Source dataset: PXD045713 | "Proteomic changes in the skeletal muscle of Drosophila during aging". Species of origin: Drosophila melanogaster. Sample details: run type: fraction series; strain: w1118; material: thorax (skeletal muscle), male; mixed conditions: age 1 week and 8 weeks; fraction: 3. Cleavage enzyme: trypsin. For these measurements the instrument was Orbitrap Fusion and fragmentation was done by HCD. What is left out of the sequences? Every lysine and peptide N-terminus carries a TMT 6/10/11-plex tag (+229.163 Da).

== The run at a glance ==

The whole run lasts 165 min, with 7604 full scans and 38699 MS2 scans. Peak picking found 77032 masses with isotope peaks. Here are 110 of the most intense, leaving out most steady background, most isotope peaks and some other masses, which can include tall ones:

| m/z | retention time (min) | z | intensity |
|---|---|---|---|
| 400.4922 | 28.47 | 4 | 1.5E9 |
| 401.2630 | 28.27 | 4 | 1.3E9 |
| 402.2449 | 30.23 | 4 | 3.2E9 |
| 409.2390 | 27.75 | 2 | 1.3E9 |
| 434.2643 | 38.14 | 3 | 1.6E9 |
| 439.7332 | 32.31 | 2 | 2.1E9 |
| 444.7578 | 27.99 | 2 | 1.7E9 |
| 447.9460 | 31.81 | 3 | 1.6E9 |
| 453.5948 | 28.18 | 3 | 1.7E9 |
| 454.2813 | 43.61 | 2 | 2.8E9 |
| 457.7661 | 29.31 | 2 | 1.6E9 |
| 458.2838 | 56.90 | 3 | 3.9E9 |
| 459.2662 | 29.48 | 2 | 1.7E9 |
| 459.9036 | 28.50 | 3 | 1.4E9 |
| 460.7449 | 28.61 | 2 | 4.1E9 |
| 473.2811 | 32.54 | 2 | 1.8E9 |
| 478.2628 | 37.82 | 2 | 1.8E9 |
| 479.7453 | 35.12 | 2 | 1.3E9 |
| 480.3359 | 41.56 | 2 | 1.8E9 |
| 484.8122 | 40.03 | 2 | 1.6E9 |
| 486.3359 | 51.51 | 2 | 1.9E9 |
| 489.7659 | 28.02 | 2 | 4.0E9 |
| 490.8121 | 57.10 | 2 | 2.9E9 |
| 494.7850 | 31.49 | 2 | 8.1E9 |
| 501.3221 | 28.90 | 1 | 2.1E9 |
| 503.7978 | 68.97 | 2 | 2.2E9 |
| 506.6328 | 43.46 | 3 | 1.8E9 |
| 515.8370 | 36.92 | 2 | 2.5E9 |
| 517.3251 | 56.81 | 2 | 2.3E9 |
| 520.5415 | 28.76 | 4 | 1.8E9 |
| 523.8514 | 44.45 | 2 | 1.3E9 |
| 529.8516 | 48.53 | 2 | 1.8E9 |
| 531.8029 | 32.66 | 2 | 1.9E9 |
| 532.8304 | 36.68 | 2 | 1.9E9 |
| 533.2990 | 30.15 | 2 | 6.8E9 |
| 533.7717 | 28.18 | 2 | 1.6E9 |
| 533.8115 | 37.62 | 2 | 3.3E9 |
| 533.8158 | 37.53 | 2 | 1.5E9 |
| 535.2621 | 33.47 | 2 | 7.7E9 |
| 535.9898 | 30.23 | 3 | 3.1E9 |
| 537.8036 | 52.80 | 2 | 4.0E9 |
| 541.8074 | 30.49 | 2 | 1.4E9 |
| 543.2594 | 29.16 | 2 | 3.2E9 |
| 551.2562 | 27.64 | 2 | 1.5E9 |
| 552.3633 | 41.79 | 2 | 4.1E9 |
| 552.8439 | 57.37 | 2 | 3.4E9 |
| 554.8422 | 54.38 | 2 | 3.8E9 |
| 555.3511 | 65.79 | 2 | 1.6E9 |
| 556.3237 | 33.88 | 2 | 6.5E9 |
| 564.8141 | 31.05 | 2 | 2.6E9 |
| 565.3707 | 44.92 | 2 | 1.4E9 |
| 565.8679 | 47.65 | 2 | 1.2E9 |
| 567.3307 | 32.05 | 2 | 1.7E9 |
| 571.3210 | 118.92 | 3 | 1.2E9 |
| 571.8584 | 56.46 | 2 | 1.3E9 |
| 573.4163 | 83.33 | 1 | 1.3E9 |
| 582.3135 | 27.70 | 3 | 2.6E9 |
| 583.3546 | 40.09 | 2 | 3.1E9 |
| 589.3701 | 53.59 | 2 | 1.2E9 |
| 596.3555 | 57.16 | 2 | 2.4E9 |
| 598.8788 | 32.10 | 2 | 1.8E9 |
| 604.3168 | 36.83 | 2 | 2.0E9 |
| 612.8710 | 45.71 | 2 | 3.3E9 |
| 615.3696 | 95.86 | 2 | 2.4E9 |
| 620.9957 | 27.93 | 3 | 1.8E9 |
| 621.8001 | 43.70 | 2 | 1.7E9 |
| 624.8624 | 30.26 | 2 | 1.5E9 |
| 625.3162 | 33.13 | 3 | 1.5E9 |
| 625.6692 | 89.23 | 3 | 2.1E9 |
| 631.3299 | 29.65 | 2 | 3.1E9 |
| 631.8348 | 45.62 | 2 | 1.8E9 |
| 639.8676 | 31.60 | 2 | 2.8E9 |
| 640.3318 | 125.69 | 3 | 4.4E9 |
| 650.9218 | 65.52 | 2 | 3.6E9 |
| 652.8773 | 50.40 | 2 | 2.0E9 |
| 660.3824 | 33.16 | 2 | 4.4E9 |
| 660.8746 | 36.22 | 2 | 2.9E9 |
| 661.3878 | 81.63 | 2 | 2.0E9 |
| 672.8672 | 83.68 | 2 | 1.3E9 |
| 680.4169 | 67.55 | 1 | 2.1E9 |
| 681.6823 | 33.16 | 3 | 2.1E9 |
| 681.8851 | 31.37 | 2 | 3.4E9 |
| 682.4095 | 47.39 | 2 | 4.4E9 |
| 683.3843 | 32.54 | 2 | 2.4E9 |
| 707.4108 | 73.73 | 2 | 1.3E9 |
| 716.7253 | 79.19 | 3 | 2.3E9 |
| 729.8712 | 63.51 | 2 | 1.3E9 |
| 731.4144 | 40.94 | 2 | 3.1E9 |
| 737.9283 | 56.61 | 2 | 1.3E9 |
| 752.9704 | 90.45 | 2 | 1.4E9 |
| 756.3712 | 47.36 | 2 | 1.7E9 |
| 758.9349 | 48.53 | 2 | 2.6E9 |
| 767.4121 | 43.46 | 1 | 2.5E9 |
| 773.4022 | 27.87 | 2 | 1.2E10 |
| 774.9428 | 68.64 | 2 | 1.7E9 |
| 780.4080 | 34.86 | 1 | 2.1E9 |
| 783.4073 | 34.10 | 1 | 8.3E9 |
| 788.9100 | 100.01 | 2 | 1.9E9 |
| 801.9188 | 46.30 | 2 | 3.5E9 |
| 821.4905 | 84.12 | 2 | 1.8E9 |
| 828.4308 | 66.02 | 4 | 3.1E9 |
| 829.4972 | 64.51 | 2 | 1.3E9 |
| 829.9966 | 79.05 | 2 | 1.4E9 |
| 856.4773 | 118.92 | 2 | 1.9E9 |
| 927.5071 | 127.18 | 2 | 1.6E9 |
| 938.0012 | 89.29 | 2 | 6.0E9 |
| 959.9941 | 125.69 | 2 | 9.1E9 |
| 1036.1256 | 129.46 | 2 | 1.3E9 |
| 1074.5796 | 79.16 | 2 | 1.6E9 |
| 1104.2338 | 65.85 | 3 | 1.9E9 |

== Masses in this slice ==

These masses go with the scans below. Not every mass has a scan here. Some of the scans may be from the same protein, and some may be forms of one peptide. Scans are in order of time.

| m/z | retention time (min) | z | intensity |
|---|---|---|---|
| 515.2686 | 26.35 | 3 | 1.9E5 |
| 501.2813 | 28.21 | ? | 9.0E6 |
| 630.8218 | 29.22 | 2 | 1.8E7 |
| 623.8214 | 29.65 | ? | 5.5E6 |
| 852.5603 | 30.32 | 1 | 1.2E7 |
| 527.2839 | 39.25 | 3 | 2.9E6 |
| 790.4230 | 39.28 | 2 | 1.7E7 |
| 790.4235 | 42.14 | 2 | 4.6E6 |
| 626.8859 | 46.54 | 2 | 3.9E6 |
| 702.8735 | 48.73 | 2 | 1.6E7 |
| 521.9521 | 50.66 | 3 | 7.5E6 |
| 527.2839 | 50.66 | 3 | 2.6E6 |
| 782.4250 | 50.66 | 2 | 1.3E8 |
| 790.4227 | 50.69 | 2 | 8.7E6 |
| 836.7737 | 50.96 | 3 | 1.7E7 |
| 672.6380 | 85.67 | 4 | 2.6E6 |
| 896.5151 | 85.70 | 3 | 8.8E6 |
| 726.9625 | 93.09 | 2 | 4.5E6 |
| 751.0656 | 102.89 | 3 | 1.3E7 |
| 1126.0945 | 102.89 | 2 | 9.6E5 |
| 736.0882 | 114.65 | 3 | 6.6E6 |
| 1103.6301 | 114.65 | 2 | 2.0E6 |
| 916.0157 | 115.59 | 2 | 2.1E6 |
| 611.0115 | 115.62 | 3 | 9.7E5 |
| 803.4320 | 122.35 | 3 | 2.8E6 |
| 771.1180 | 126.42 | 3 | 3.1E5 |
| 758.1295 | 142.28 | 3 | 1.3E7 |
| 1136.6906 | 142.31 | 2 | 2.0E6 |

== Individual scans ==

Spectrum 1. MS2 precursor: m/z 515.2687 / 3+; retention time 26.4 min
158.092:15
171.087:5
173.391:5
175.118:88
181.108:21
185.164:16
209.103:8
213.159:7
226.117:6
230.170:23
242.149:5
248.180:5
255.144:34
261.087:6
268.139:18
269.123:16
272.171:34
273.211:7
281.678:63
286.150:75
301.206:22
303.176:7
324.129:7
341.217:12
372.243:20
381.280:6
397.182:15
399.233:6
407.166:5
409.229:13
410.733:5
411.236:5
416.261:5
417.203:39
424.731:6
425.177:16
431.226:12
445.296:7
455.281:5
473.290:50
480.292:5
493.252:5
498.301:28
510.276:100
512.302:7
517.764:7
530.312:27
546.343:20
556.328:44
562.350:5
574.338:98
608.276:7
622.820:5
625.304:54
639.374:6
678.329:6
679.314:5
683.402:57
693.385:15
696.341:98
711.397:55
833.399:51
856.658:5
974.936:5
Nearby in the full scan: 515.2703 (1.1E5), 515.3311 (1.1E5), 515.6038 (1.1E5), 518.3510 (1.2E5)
Peak labels:
y4 510.276
b4 574.338
y6 696.341
y1 175.118
a5 683.402
b5 711.397
y5 625.304
y7 833.399
b3 473.290
b4-H2O 556.328
y7²⁺ 417.203
y2 272.171
y2-NH3 255.144
tag ion 230.170
b1 301.206
internal HA-CO 181.108
b2 372.243
a4 546.343
internal HADT 425.177
b5-H2O 693.385
y1-NH3 158.092
y3 409.229
internal HA 209.103
b8²⁺ 517.764
a3 445.296
y5-NH3 608.276
internal HAD 324.129
a1 273.211
y6-H2O 678.329
b6²⁺ 424.731
y6-NH3 679.314
b3-H2O 455.281
y4-NH3 493.252
Call: AATTHHADTHPR [99%]

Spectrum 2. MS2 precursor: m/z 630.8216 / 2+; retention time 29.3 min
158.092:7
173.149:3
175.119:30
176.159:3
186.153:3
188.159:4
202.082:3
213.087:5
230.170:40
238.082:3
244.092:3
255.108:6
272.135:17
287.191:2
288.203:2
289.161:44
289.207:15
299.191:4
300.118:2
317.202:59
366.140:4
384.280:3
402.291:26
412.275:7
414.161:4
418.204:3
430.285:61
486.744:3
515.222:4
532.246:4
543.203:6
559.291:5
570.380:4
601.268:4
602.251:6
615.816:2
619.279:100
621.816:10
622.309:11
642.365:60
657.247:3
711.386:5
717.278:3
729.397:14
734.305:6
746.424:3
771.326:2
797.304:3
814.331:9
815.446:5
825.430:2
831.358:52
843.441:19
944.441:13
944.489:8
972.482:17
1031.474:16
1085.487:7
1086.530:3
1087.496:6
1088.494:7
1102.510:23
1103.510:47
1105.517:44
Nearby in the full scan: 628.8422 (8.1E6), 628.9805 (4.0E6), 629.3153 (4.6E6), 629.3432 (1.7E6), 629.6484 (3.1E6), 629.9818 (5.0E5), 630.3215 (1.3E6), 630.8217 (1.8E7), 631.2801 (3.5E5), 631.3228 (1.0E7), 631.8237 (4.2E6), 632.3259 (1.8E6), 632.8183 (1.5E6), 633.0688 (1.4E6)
Peak labels:
y5 619.279
b2 430.285
b4 642.365
b1 317.202
y7 831.358
y2 289.161
tag ion 230.170
y1 175.119
a2 402.291
b6 843.441
y2-NH3 272.135
b7 972.482
a1 289.207
b5 729.397
y8 944.441
prec-NH3²⁺ 622.309
prec-H2O²⁺ 621.816
y7-NH3 814.331
a7 944.489
b2-H2O 412.275
y1-NH3 158.092
y6 734.305
y5-NH3 602.251
internal PDSNE 543.203
a6 815.446
internal PD 213.087
b5-H2O 711.386
internal PDSN 414.161
y4-NH3 515.222
y5-H2O 601.268
y4 532.246
y3 418.204
y6-NH3 717.278
b8 1086.530
internal NE 244.092
internal PDSNEN 657.247
internal SN 202.082
b6-H2O 825.430
internal PDS 300.118
Call: SLPDSNENR [99%]

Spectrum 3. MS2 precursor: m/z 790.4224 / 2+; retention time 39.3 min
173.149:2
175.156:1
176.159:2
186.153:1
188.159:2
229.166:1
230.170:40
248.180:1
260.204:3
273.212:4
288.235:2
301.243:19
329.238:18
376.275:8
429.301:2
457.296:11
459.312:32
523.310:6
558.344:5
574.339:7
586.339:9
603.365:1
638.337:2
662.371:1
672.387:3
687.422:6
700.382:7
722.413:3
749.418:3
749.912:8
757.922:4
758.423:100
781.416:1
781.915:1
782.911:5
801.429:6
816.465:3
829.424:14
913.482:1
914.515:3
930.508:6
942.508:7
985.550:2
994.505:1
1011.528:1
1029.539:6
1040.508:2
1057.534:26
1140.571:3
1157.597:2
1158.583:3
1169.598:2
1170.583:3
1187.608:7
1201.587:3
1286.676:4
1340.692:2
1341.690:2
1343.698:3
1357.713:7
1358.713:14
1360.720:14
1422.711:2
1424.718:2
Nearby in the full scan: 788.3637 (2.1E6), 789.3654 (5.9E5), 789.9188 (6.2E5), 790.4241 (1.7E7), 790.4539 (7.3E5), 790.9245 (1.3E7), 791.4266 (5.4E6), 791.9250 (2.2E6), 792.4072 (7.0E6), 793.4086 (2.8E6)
Peak labels:
prec-CH4SO²⁺ 758.423
tag ion 230.170
y2-CH4SO 459.312
b7 1057.534
a1 301.243
b1 329.238
b5 829.424
b2 457.296
b3 586.339
y1 376.275
y8-CH4SO 1187.608
y3-CH4SO 574.339
b6 942.508
b4 700.382
y6-CH4SO 930.508
y4-CH4SO 687.422
y2 523.310
a7 1029.539
a5 801.429
a3 558.344
y5-CH4SO 816.465
a4 672.387
b8-CH4SO 1140.571
a6 914.515
a2 429.301
b7-NH3 1040.508
y3 638.337
prec-NH3²⁺ 781.915
y6 994.505
prec-H2O²⁺ 781.416
Call: VQENELDM[Oxidation]K [99%]

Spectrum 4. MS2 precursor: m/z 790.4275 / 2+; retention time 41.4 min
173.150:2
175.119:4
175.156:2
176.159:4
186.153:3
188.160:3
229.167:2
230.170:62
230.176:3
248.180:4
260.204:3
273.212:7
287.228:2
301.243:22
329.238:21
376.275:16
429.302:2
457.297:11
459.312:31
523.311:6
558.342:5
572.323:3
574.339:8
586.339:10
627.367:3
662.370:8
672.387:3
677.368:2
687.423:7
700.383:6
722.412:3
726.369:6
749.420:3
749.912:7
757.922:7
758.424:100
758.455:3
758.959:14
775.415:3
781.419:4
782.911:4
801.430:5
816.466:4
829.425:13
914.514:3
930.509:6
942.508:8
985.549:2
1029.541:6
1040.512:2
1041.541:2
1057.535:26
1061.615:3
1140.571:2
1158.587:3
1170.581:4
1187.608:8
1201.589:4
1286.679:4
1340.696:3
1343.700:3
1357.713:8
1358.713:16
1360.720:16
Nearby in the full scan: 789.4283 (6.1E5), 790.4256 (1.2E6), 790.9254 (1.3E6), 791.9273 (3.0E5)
Same precursor as scan 3, but 2 min later. The peaks in common include scan 3's b2, b3, b4, b5, b6, b7, y1 and y2.
Peak labels:
prec-CH4SO²⁺ 758.424
tag ion 230.170
y2-CH4SO 459.312
b7 1057.535
a1 301.243
b1 329.238
y1 376.275
b5 829.425
b2 457.297
b3 586.339
b6 942.508
y3-CH4SO 574.339
y8-CH4SO 1187.608
y4-CH4SO 687.423
a7 1029.541
y6-CH4SO 930.509
b4 700.383
y2 523.311
a5 801.430
a3 558.342
y5-CH4SO 816.466
prec-H2O²⁺ 781.419
a6 914.514
a4 672.387
b7-NH3 1040.512
a2 429.302
b8-CH4SO 1140.571
Call: VQENELDM[Oxidation]K [90%]

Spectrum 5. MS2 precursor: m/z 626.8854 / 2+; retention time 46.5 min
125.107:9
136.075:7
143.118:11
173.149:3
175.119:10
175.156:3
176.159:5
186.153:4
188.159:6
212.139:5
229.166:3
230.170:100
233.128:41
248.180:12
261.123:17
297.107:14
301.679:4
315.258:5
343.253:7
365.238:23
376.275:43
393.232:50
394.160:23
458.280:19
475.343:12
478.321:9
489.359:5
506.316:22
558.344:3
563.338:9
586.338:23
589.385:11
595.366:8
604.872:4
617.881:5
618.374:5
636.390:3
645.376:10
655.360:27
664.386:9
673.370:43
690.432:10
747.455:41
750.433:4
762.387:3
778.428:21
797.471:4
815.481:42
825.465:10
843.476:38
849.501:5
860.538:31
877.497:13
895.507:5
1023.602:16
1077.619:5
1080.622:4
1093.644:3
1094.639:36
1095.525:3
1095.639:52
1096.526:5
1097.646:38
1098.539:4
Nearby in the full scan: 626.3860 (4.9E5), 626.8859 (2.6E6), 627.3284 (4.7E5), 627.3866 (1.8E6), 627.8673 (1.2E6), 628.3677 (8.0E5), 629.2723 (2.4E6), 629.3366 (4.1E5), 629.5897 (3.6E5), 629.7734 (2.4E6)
Peak labels:
tag ion 230.170
b1 393.232
y1 376.275
y5 747.455
y6 860.538
a1 365.238
b2 506.316
b5 778.428
b6 877.497
y2 475.343
y3 589.385
y4 690.432
a2 478.321
b3 563.338
b4 664.386
imm Y 136.075
prec-H2O²⁺ 617.881
prec-NH3²⁺ 618.374
a6 849.501
a5 750.433
a4 636.390
Call: YIGTNVK [99%]

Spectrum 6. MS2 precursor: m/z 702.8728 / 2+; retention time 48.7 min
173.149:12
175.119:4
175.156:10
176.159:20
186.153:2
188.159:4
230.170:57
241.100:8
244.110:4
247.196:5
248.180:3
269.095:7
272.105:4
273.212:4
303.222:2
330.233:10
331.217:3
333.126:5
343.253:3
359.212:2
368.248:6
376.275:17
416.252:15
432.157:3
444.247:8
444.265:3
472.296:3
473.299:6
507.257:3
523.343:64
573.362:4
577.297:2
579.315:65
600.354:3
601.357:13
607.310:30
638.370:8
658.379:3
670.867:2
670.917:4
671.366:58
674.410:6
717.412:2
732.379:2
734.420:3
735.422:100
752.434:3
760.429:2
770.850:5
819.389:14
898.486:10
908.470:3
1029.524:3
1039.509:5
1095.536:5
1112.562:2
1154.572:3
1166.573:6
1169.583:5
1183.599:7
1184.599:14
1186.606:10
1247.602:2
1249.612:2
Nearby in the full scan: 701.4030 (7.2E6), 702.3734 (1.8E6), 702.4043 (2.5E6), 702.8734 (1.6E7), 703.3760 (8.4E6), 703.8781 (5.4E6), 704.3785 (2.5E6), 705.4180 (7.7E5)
Peak labels: nothing assigned
Call: not identified

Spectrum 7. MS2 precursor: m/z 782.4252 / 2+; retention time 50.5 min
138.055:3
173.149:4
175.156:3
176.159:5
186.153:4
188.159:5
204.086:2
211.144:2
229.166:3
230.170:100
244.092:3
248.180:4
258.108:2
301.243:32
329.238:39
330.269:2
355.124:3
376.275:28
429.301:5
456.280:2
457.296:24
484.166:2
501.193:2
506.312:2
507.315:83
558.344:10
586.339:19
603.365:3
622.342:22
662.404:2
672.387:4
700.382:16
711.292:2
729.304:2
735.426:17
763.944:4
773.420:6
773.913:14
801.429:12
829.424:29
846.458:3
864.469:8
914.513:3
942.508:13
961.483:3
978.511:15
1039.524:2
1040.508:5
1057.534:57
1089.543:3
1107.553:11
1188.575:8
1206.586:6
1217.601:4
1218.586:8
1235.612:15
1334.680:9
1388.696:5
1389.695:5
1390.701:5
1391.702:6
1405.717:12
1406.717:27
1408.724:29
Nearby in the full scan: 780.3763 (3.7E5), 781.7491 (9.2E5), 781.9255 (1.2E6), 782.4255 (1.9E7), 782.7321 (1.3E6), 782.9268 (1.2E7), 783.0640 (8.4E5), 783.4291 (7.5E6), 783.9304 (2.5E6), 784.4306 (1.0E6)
Relative to scan 3, this peptide measures about 15.99 Da lighter. Recurring here: scan 3's b1, b2, b3, b4, b5, b6, b7 and y1. Shifted by that mass: scan 3's y2 to 507.315, y3 to 622.342, y6 to 978.511.
Peak labels:
tag ion 230.170
y2 507.315
b7 1057.534
b1 329.238
a1 301.243
b5 829.424
y1 376.275
b2 457.296
y3 622.342
b3 586.339
y4 735.426
b4 700.382
y8 1235.612
y6 978.511
prec-NH3²⁺ 773.913
b6 942.508
a5 801.429
y7 1107.553
a3 558.344
y5 864.469
y8-NH3 1218.586
b8 1188.575
prec-H2O²⁺ 773.420
b7-NH3 1040.508
a2 429.301
a4 672.387
y8-H2O 1217.601
a6 914.513
y7-H2O 1089.543
internal EN 244.092
y6-NH3 961.483
y5-H2O 846.458
b7-H2O 1039.524
internal QENE 501.193
internal QE 258.108
Call: VQENELDMK [99%]

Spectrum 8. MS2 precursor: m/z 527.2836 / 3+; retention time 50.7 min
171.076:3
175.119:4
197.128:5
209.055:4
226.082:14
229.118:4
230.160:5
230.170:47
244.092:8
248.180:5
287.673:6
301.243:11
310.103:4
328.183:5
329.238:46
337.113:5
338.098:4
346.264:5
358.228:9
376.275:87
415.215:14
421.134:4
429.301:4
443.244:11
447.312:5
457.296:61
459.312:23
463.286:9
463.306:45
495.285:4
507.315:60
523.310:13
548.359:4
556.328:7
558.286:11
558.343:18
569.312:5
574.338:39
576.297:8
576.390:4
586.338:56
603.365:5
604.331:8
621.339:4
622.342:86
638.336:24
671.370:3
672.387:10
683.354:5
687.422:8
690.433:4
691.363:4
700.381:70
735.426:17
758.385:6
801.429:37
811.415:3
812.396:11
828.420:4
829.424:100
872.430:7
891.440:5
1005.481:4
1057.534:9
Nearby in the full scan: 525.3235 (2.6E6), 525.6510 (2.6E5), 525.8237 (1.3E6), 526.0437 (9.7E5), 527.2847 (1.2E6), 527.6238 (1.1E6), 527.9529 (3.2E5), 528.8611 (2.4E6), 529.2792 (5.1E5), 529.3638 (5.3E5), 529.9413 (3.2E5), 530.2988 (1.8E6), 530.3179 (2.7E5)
Same neutral mass as scan 3, in a different charge state, but 11 min later. The peaks in common include that scan's b2, b3, b4, b5, b7, y1, y2 and y3.
Peak labels:
b5 829.424
y1 376.275
b4 700.381
b2 457.296
b3 586.338
tag ion 230.170
b1 329.238
y3-CH4SO 574.338
a5 801.429
y3 638.336
y2-CH4SO 459.312
a3 558.343
internal EN-H2O 226.082
y2 523.310
b5-NH3 812.396
a1 301.243
a4 672.387
b7 1057.534
internal EN 244.092
y4-CH4SO 687.422
b3-NH3 569.312
b4-NH3 683.354
a2 429.301
internal LD 229.118
b5-H2O 811.415
Call: VQENELDM[Oxidation]K [99%]

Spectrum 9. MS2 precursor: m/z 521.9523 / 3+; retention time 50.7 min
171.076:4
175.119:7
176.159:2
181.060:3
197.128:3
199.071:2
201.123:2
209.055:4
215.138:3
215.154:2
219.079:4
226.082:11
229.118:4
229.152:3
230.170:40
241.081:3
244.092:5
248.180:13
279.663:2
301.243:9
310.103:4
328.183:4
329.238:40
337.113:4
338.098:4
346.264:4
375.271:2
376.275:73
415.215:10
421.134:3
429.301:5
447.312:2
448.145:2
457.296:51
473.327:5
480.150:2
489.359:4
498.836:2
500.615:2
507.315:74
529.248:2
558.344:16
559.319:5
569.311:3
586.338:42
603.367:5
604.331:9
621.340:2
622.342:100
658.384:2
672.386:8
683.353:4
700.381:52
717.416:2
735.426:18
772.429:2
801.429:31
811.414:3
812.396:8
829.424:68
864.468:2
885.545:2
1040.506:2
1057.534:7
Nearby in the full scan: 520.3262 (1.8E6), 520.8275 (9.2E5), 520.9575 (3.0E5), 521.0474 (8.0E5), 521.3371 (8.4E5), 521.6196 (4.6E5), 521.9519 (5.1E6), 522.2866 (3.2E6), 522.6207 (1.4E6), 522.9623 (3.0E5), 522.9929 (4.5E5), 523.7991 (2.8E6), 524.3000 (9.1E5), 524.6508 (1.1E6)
The same neutral mass as scan 7, in a different charge state and at about the same time. Recurring here: that scan's b4, b5, b7, y1, y2, y3, y4 and y5.
Peak labels:
y3 622.342
y2 507.315
y1 376.275
b5 829.424
b4 700.381
b2 457.296
b3 586.338
b1 329.238
tag ion 230.170
a5 801.429
y4 735.426
a3 558.344
internal EN-H2O 226.082
a1 301.243
y3-H2O 604.331
a4 672.386
b5-NH3 812.396
b7 1057.534
internal EN 244.092
a2 429.301
internal LD 229.118
b4-NH3 683.353
b3-NH3 569.311
b5-H2O 811.414
y5 864.468
internal LD-CO 201.123
b7-NH3 1040.506
y4-H2O 717.416
Call: VQENELDMK [99%]

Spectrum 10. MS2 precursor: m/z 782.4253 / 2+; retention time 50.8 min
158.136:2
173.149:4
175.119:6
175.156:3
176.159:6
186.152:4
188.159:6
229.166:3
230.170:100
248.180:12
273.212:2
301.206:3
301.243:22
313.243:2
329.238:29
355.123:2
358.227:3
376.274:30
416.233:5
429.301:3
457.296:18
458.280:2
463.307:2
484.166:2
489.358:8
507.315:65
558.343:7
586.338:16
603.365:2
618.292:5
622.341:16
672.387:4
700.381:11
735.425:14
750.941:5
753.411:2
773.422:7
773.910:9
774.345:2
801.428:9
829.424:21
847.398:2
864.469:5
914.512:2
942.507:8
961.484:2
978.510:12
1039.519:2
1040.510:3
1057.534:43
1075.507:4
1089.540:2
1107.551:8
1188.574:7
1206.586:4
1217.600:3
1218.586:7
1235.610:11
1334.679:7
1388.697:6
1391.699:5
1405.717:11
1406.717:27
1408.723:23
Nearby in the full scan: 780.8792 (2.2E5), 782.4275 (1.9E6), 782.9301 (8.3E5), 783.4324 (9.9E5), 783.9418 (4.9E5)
The same precursor as scan 7 and at about the same time. Shared peaks include scan 7's y1, y2, y3, y4, y5, y6, y7 and y8.
Peak labels:
tag ion 230.170
y2 507.315
b7 1057.534
y1 376.274
b1 329.238
a1 301.243
b5 829.424
b2 457.296
y3 622.341
b3 586.338
y4 735.425
y6 978.510
y8 1235.610
b4 700.381
prec-NH3²⁺ 773.910
a5 801.428
b6 942.507
y7 1107.551
prec-H2O²⁺ 773.422
a3 558.343
y8-NH3 1218.586
b8 1188.574
y5 864.469
a4 672.387
a2 429.301
b7-NH3 1040.510
y8-H2O 1217.600
y6-NH3 961.484
a6 914.512
y7-H2O 1089.540
b7-H2O 1039.519
Call: VQENELDMK [99%]

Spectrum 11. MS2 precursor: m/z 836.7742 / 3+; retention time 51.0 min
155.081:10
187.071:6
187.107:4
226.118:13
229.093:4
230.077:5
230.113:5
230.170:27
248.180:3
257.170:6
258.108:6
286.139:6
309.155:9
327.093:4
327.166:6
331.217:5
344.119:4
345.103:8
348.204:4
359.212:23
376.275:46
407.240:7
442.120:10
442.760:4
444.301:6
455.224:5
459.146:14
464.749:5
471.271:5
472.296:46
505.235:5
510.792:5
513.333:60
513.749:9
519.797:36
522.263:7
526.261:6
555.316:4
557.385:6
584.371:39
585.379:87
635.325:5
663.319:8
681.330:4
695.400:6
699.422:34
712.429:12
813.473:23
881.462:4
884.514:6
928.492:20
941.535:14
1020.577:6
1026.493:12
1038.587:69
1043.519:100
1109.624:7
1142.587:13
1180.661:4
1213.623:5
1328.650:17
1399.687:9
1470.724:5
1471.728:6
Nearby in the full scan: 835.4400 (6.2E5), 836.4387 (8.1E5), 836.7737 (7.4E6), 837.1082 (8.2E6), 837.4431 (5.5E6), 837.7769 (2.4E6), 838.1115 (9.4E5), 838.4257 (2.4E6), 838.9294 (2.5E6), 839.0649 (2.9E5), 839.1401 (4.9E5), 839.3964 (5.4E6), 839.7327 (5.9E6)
Peak labels:
b7 1043.519
b3 585.379
y8 1038.587
y2 513.333
b2 472.296
y1 376.275
y3 584.371
y8²⁺ 519.797
b4 699.422
tag ion 230.170
b1 359.212
b6 928.492
b10 1328.650
internal NNDD 459.146
y7 941.535
b8 1142.587
internal APG 226.118
b7-NH3 1026.493
y4 712.429
internal PG 155.081
b11 1399.687
internal NDD 345.103
y5²⁺ 407.240
y9 1109.624
a2 444.301
internal PGATQA 526.261
b12 iso1 1471.728
y2²⁺ 257.170
internal AD 187.071
internal ADA 258.108
internal DVA 286.139
internal PGAT 327.166
y8-H2O 1020.577
y4-NH3 695.400
a3 557.385
y6 884.514
y7²⁺ 471.271
b9 1213.623
internal TQ 230.113
a1 331.217
b12 1470.724
y8-H2O²⁺ 510.792
internal PGATQ 455.224
internal ND 230.077
internal NN 229.093
y6²⁺ 442.760
y4-NH3²⁺ 348.204
y10 1180.661
internal NND 344.119
y9²⁺ 555.316
Call: ELINNDDVADAAPGATQAHK [99%]

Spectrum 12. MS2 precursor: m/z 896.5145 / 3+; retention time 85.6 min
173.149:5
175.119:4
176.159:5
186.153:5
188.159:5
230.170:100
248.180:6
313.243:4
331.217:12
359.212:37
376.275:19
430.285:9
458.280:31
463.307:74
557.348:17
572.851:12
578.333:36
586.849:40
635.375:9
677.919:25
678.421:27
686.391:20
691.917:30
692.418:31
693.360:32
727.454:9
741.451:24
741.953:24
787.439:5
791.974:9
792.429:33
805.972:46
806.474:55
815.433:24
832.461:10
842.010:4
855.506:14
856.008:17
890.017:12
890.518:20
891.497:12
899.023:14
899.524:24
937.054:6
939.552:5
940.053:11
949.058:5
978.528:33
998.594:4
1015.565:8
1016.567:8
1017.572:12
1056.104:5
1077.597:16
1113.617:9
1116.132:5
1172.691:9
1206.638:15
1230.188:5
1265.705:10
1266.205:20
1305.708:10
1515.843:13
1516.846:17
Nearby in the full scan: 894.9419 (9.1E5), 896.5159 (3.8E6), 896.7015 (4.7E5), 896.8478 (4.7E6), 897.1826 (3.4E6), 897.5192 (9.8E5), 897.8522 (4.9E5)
Peak labels:
tag ion 230.170
y2 463.307
b10²⁺ iso1 806.474
b10²⁺ 805.972
b6²⁺ 586.849
b1 359.212
y3 578.333
y7 978.528
y5 792.429
y4 693.360
b8²⁺ iso1 692.418
b2 458.280
b8²⁺ 691.917
b5 815.433
b9²⁺ iso1 741.953
b9²⁺ 741.451
b12²⁺ iso1 899.524
prec-H2O³⁺ 890.518
b4 686.391
y1 376.275
b3 557.348
b11²⁺ iso1 856.008
y12 iso1 1516.846
y8 1077.597
y9 1206.638
b12²⁺ 899.023
b11²⁺ 855.506
y12 1515.843
b12-H2O²⁺ 890.017
y6 891.497
a1 331.217
b13-H2O²⁺ iso1 940.053
y10 1305.708
a2 430.285
b7²⁺ 635.375
b6 1172.691
y13²⁺ 937.054
b13-H2O²⁺ 939.552
a5 787.439
Call: EVVEEKPIVEVSVVDDSK [99%]

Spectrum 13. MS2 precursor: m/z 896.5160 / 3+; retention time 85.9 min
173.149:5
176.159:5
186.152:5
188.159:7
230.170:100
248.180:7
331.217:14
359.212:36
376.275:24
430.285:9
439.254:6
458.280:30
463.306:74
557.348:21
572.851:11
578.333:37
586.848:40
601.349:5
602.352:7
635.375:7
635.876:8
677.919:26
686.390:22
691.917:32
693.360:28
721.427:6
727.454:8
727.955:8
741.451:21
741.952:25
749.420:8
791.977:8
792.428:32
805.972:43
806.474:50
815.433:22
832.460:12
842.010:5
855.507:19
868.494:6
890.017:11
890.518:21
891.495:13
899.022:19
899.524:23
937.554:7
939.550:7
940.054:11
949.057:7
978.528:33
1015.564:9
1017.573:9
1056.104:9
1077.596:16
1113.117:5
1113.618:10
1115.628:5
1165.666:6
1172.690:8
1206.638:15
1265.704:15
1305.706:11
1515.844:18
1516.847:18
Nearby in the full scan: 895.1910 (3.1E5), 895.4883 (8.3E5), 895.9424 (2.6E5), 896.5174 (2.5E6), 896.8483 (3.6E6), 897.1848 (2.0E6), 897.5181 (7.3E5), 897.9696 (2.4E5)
Same precursor as scan 12 and at about the same time. The peaks in common include that scan's y4, y5, y6, y7, y8, y9, y10 and y12.
Peak labels:
tag ion 230.170
y2 463.306
b10²⁺ iso1 806.474
b10²⁺ 805.972
b6²⁺ 586.848
y3 578.333
b1 359.212
y7 978.528
y5 792.428
b8²⁺ 691.917
b2 458.280
y4 693.360
b9²⁺ iso1 741.952
y1 376.275
b12²⁺ iso1 899.524
b5 815.433
b4 686.390
b3 557.348
b9²⁺ 741.451
prec-H2O³⁺ 890.518
b11²⁺ 855.507
b12²⁺ 899.022
y12 iso1 1516.847
y12 1515.844
y8 1077.596
y9 1206.638
a1 331.217
y6 891.495
y10 1305.706
b12-H2O²⁺ 890.017
b13-H2O²⁺ iso1 940.054
b16²⁺ iso1 1113.618
a2 430.285
y12-H2O²⁺ 749.420
b6 1172.690
b7²⁺ iso1 635.876
b7²⁺ 635.375
b13-H2O²⁺ 939.550
internal PIVE 439.254
y16²⁺ 1115.628
b16²⁺ 1113.117
Call: EVVEEKPIVEVSVVDDSK [99%]

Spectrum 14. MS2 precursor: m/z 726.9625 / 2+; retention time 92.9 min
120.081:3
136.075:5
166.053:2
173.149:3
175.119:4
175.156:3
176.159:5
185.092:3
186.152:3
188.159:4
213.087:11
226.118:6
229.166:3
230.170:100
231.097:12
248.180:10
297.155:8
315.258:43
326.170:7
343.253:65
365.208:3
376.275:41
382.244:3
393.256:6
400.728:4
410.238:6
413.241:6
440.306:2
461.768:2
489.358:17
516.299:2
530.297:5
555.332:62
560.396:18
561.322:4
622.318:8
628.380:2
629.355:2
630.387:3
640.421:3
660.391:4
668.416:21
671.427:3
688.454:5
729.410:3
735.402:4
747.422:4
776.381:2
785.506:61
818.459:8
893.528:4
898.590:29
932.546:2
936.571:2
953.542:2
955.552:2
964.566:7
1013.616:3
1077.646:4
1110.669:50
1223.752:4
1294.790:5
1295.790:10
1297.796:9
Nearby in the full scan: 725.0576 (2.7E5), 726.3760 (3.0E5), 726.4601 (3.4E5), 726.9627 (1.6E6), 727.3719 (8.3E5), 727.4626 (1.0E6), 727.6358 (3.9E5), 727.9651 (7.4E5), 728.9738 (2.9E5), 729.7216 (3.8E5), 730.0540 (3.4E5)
Peak labels:
tag ion 230.170
b1 343.253
b3 555.332
y5 785.506
y8 1110.669
a1 315.258
y1 376.275
y6 898.590
b4 668.416
y3 560.396
y2 489.358
internal PD 213.087
internal PQA 297.155
internal PDLPQA 622.318
internal PDL 326.170
b7 964.566
internal LPQA 410.238
y5²⁺ 393.256
internal PQ 226.118
y4 688.454
b6 893.528
b8 1077.646
y4-NH3 671.427
a4 640.421
y7 1013.616
internal PD-CO 185.092
a7 936.571
b2 440.306
Call: LPDLPQAIK [99%]

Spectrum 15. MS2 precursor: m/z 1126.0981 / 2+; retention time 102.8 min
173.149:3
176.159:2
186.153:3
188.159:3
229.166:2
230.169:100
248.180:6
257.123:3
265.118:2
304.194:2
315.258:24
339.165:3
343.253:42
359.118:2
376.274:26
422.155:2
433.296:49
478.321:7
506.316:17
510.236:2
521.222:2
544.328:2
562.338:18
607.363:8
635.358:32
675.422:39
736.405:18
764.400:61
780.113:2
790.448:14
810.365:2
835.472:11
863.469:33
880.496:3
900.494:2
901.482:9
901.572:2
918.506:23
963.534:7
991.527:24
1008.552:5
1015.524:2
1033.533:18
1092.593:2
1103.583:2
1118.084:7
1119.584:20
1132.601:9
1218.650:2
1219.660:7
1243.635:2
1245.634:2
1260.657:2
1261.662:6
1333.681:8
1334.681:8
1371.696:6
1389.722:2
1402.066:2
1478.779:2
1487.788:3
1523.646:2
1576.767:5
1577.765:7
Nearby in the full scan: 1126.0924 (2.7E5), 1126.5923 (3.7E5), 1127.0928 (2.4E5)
Peak labels:
tag ion 230.169
b4 764.400
y2 433.296
b1 343.253
y4 675.422
b5 863.469
b3 635.358
y1 376.274
b6 991.527
a1 315.258
y6 918.506
b7 1119.584
a4 736.405
y7 1033.533
y3 562.338
b2 506.316
y5 790.448
a5 835.472
y6-NH3 901.482
y8 1132.601
b9 iso1 1334.681
b9 1333.681
a3 607.363
b11 iso1 1577.765
a2 478.321
a6 963.534
y10-NH3 1371.696
b11 1576.767
y11 1487.788
internal QQ 257.123
y3-H2O 544.328
y9 1260.657
internal DQD 359.118
b8 1218.650
internal YEE 422.155
y6-H2O 900.494
y9-NH3 1243.635
y7-H2O 1015.524
internal YEEV 521.222
Call: LYEEVQQVDQDLEGK [99%]

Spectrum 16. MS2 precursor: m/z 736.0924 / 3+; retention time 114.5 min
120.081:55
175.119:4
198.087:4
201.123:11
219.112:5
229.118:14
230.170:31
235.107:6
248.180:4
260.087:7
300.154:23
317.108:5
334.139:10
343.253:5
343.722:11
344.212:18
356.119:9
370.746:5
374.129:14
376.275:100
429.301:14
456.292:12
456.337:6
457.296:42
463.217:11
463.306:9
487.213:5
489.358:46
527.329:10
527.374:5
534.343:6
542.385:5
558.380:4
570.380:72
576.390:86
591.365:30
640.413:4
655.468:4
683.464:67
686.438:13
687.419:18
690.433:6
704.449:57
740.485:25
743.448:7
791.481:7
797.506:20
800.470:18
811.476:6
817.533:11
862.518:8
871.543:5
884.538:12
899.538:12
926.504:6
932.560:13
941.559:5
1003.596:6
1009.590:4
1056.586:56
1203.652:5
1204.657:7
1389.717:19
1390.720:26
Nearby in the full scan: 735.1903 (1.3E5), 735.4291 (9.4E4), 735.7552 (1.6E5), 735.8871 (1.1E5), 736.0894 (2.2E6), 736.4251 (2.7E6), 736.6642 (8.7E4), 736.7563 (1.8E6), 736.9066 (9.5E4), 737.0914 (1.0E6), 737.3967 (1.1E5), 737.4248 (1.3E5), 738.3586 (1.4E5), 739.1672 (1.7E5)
Peak labels:
y1 376.275
y3 576.390
b3 570.380
b4 683.464
y4 704.449
b9 1056.586
imm F 120.081
y2 489.358
b2 457.296
tag ion 230.170
b12 iso1 1390.720
b5 740.485
internal ADI 300.154
b6 797.506
b12 1389.717
y4-NH3 687.419
b1 344.212
internal DI 229.118
a2 429.301
y6 932.560
y4-H2O 686.438
b7 884.538
y5 817.533
internal SI 201.123
y4-H2O²⁺ 343.722
internal DFA 334.139
internal SGD 260.087
b10 iso1 1204.657
y7 1003.596
internal FA 219.112
b8 941.559
a3 542.385
internal GSGD 317.108
b10 1203.652
y3-H2O 558.380
a4 655.468
Call: NILLGGSGDFADIQSIK [90%]

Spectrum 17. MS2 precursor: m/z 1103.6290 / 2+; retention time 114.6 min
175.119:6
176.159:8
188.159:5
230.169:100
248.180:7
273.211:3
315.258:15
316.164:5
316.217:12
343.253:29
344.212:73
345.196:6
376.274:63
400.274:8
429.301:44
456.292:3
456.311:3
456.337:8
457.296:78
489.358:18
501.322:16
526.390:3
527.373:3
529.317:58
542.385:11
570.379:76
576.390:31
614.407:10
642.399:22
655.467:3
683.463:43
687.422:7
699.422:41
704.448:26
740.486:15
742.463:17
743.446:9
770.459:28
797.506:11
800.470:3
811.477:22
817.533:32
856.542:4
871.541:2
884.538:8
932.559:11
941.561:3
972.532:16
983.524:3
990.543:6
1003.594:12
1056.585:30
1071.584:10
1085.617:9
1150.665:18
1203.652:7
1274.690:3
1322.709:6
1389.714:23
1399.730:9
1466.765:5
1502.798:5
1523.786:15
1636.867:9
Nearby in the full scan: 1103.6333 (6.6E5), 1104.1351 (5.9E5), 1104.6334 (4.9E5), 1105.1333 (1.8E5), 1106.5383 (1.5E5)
Same neutral mass as scan 16, in a different charge state and at about the same time. Shared peaks include scan 16's b12, y1, y2, y3, y4, y5, y6 and y7.
Peak labels:
tag ion 230.169
b2 457.296
b3 570.379
b1 344.212
y1 376.274
a2 429.301
b4 683.463
y5 817.533
y3 576.390
b9 1056.585
y4 704.448
b12 1389.714
y2 489.358
y8 1150.665
b5 740.486
y13 1523.786
y7 1003.594
a1 316.217
a3 542.385
y6 932.559
b6 797.506
y14 1636.867
b7 884.538
b10 1203.652
y4-NH3 687.422
y10 1322.709
b13 1502.798
y12 1466.765
a7 856.542
a4 655.467
b11 1274.690
b8 941.561
Call: NILLGGSGDFADIQSIK [99%]

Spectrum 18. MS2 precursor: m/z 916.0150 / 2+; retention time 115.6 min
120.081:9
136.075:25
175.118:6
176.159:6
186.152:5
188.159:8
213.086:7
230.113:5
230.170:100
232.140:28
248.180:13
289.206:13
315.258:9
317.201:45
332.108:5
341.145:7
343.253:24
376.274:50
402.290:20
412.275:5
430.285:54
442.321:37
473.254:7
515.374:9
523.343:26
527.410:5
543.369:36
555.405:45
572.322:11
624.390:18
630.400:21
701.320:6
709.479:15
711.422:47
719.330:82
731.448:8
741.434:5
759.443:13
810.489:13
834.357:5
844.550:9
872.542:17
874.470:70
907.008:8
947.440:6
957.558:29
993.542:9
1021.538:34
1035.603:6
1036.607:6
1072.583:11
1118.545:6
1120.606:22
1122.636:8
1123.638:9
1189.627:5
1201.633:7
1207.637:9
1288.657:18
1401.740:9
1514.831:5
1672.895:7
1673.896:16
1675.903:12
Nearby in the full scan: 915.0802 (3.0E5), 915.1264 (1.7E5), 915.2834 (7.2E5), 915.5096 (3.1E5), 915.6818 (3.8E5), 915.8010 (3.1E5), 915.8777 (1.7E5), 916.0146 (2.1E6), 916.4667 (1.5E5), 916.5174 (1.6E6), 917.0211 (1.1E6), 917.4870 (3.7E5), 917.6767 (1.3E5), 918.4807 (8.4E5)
Peak labels:
tag ion 230.170
b6 874.470
b2 430.285
y1 376.274
y4 711.422
b1 317.201
b3 543.369
b7 1021.538
y6 957.558
y2 523.343
b8 1120.606
b4 630.400
a2 402.290
y9 1288.657
y3 624.390
y5 810.489
b5 759.443
a1 289.206
y7 1072.583
b9 1207.637
imm F 120.081
a7 993.542
a3 515.374
y10 1401.740
prec-H2O²⁺ 907.008
a5 731.448
y8 1201.633
internal SED 332.108
b2-H2O 412.275
b5-H2O 741.434
y11 1514.831
b9-H2O 1189.627
Call: SLLSEDFVSTFK [99%]

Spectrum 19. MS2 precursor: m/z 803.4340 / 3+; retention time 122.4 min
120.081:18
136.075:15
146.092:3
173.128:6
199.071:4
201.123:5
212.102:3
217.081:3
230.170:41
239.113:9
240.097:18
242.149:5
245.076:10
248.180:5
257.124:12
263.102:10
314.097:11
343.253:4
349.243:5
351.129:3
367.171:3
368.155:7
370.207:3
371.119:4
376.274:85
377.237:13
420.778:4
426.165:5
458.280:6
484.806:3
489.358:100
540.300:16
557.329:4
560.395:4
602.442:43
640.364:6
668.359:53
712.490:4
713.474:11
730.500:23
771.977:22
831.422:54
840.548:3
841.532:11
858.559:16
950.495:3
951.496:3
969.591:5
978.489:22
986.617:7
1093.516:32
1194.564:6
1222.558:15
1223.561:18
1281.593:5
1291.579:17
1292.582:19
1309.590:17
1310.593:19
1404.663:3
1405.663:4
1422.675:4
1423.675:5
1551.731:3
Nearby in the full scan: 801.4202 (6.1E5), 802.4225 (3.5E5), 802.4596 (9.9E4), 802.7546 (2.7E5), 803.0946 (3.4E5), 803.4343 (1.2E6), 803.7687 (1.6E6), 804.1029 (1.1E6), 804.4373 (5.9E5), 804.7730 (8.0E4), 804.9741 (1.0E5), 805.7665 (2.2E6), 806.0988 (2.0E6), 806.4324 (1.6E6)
Peak labels:
y2 489.358
y1 376.274
b4 831.422
b3 668.359
y3 602.442
tag ion 230.170
b6 1093.516
y4 730.500
b5 978.489
b8-H2O iso1 1292.582
b8 iso1 1310.593
imm F 120.081
b7 iso1 1223.561
b8 1309.590
b8-H2O 1291.579
b2 540.300
y5 858.559
b7 1222.558
imm Y 136.075
b1 377.237
internal QQ 257.124
y4-NH3 713.474
y5-NH3 841.532
internal FD 263.102
internal DE 245.076
y6 986.617
a3 640.364
a7 1194.564
internal SL-CO 173.128
internal YFD 426.165
y6-NH3 969.591
a1 349.243
internal SL 201.123
b9 iso1 1423.675
internal LQ 242.149
a8 1281.593
b9-H2O iso1 1405.663
internal ES-H2O 199.071
y4-H2O 712.490
b9 1422.675
internal ES 217.081
b9-H2O 1404.663
a5 iso1 951.496
a5 950.495
internal LQQ 370.207
Call: FYQYFDESLQQQIIK [99%]

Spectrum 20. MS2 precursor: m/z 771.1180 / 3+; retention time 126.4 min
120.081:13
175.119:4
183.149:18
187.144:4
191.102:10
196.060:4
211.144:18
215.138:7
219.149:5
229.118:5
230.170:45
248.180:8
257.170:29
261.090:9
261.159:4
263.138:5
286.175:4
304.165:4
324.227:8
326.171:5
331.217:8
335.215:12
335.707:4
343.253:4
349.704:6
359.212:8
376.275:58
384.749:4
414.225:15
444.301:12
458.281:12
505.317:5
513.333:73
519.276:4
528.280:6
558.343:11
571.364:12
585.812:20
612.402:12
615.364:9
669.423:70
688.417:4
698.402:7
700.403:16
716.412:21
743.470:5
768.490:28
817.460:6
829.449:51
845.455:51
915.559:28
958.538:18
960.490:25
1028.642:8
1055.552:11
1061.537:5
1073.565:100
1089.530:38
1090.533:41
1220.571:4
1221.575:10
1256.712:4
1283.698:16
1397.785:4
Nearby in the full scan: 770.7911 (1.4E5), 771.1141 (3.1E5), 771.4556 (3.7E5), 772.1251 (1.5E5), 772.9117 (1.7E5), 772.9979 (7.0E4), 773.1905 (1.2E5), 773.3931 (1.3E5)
Peak labels:
b8 1073.565
y2 513.333
y4 669.423
y1 376.275
b6 845.455
tag ion 230.170
y2²⁺ 257.170
y6 915.559
y5 768.490
b5 716.412
internal PL-CO 183.149
b7 958.538
internal PL 211.144
b10 1283.698
imm F 120.081
y3 612.402
b2 444.301
y6²⁺ 458.281
y8²⁺ 571.364
y4²⁺ 335.215
b8-H2O 1055.552
b3 558.343
b4 615.364
b1 331.217
internal PLI 324.227
y7 1028.642
b5-H2O 698.402
a6 817.460
internal LD 229.118
internal LDP 326.171
y5²⁺ 384.749
internal FVG 304.165
a5 688.417
internal IF 261.159
Call: TLNGTELDPLIFVGVHK [99%]

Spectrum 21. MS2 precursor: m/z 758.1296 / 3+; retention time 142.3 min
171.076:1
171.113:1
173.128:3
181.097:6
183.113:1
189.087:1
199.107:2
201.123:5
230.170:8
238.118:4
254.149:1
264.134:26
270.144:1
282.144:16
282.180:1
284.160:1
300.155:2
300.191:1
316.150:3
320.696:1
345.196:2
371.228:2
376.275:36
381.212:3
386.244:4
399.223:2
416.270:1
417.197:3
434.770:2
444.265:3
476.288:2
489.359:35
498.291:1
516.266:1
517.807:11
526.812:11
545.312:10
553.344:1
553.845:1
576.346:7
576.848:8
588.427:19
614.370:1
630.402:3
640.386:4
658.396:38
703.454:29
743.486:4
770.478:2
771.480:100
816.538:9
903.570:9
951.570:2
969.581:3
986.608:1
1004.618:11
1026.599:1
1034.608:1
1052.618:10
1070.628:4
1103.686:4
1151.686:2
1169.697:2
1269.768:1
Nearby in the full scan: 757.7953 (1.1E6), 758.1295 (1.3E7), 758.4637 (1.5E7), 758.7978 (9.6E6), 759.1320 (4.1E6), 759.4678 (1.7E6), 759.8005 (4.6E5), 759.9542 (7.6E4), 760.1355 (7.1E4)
Peak labels:
b5 771.480
b4 658.396
y1 376.275
y2 489.359
y4 703.454
y3 588.427
internal PTT-H2O 282.144
y7 1004.618
b8-H2O 1052.618
b3 545.312
y6 903.570
y5 816.538
tag ion 230.170
internal PT-H2O 181.097
internal VT 201.123
y8 1103.686
a5 743.486
b8 1070.628
b4-H2O 640.386
a4 630.402
b2 444.265
b7 969.581
internal VT-CO 173.128
internal TSLD 417.197
internal SLD 316.150
b7-H2O 951.570
internal PTTV 399.223
b1 345.196
internal PTT 300.155
b9 1169.697
internal PT 199.107
b9-H2O 1151.686
internal PTTVV 498.291
internal PT-CO 171.113
internal TS 189.087
internal TVV 300.191
y7-H2O 986.608
internal TS-H2O 171.076
internal VT-H2O 183.113
a2 416.270
internal TVV-H2O 282.180
Call: DVTLLPTTVVTSLDVIK [99%]

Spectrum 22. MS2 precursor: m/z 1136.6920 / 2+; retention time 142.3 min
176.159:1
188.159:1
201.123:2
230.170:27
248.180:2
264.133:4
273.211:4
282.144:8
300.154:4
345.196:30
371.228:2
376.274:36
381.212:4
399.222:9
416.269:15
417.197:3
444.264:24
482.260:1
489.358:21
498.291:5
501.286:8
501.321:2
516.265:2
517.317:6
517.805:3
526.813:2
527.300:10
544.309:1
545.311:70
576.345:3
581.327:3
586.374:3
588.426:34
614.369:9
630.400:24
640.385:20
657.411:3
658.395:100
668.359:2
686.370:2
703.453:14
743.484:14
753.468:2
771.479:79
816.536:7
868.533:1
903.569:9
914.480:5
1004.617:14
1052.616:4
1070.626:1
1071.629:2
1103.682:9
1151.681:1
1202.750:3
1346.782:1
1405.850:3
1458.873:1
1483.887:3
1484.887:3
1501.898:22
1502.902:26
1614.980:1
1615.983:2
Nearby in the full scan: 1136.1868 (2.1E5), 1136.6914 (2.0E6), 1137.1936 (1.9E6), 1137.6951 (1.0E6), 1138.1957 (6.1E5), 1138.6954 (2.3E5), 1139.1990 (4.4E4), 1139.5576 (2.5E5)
Same neutral mass as scan 21, in a different charge state and at about the same time. Shared peaks include scan 21's y1, y2, y3, y4, y5, y6, y7 and y8.
Peak labels:
b4 658.395
b5 771.479
b3 545.311
y1 376.274
y3 588.426
b1 345.196
tag ion 230.170
y12 iso1 1502.902
b2 444.264
a4 630.400
y12 1501.898
y2 489.358
b4-H2O 640.385
a2 416.269
a5 743.484
y7 1004.617
y4 703.453
b3-H2O 527.300
internal PTTV 399.222
y6 903.569
y8 1103.682
internal PTT-H2O 282.144
y5 816.536
a3 517.317
internal PTTVV 498.291
internal PTT 300.154
b8-H2O 1052.616
internal TSLD 417.197
y9 1202.750
y12-H2O iso1 1484.887
y12-H2O 1483.887
internal VT 201.123
b5-H2O 753.468
b8 1070.626
b9-H2O 1151.681
b6 868.533
y13 1614.980
Call: DVTLLPTTVVTSLDVIK [99%]

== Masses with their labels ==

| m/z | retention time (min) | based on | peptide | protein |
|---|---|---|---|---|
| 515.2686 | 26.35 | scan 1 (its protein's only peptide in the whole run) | AATTHHADTHPR | ORF (rests on one peptide) |
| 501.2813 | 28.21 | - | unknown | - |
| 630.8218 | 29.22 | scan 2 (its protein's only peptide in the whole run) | SLPDSNENR | Tbc1d22 (rests on one peptide) |
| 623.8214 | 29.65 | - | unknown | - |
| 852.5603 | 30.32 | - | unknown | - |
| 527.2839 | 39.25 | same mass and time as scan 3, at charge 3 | VQENELDM[Oxidation]K | Cyp9f2 |
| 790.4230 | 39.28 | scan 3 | VQENELDM[Oxidation]K | Cyp9f2 |
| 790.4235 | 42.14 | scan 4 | VQENELDM[Oxidation]K | Cyp9f2 |
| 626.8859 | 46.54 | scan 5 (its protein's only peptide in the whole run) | YIGTNVK | 60S ribosome subunit biogenesis protein NIP7 homolog (Q9VC28) (rests on one peptide) |
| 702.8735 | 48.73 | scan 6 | unknown | - |
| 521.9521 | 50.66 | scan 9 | VQENELDMK | Cyp9f2 |
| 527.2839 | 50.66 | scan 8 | VQENELDM[Oxidation]K | Cyp9f2 |
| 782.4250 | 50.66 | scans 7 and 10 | VQENELDMK | Cyp9f2 |
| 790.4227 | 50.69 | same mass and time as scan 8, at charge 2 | VQENELDM[Oxidation]K | Cyp9f2 |
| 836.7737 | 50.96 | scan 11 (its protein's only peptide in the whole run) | ELINNDDVADAAPGATQAHK | RE24176p (Q8IMF4) (rests on one peptide) |
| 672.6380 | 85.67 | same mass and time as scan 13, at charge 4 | EVVEEKPIVEVSVVDDSK | Msp300 |
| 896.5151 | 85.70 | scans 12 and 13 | EVVEEKPIVEVSVVDDSK | Msp300 |
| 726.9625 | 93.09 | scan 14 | LPDLPQAIK | Adaptor protein complex AP-3 small chain sigma3 (Q9W1E8) |
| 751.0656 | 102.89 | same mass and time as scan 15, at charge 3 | LYEEVQQVDQDLEGK | Cyp9f2 |
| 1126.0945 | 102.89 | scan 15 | LYEEVQQVDQDLEGK | Cyp9f2 |
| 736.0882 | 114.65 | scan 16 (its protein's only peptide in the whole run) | NILLGGSGDFADIQSIK | Prosbeta7 (rests on one peptide) |
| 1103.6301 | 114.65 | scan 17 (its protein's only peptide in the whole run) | NILLGGSGDFADIQSIK | Prosbeta7 (rests on one peptide) |
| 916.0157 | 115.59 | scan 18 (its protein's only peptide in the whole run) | SLLSEDFVSTFK | Dgkepsilon (rests on one peptide) |
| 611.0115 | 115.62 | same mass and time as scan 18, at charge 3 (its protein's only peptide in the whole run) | SLLSEDFVSTFK | Dgkepsilon (rests on one peptide) |
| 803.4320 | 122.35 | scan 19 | FYQYFDESLQQQIIK | Adaptor protein complex AP-3 small chain sigma3 (Q9W1E8) |
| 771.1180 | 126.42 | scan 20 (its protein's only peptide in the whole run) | TLNGTELDPLIFVGVHK | Cyp28c1 (rests on one peptide) |
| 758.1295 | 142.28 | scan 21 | DVTLLPTTVVTSLDVIK | Msp300 |
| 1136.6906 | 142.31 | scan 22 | DVTLLPTTVVTSLDVIK | Msp300 |

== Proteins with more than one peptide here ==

- Scans 3, 4, 7, 8, 9, 10 and 15: 2 peptides of Probable cytochrome P450 9f2 (Cyp9f2, Q9VG82). These scans cover residues 175-183 and 343-357 of its 516 residues.
- Scans 12, 13, 21 and 22: 2 peptides of Muscle-specific protein 300 kDa, isoform G (Msp300, M9MRJ4). These scans cover residues 1680-1696 and 3293-3310 of its 13540 residues.
- Scans 14 and 19: 2 peptides of Adaptor protein complex AP-3 small chain sigma3 (or, Q9W1E8). These scans cover residues 19-33 and 179-187 of its 191 residues.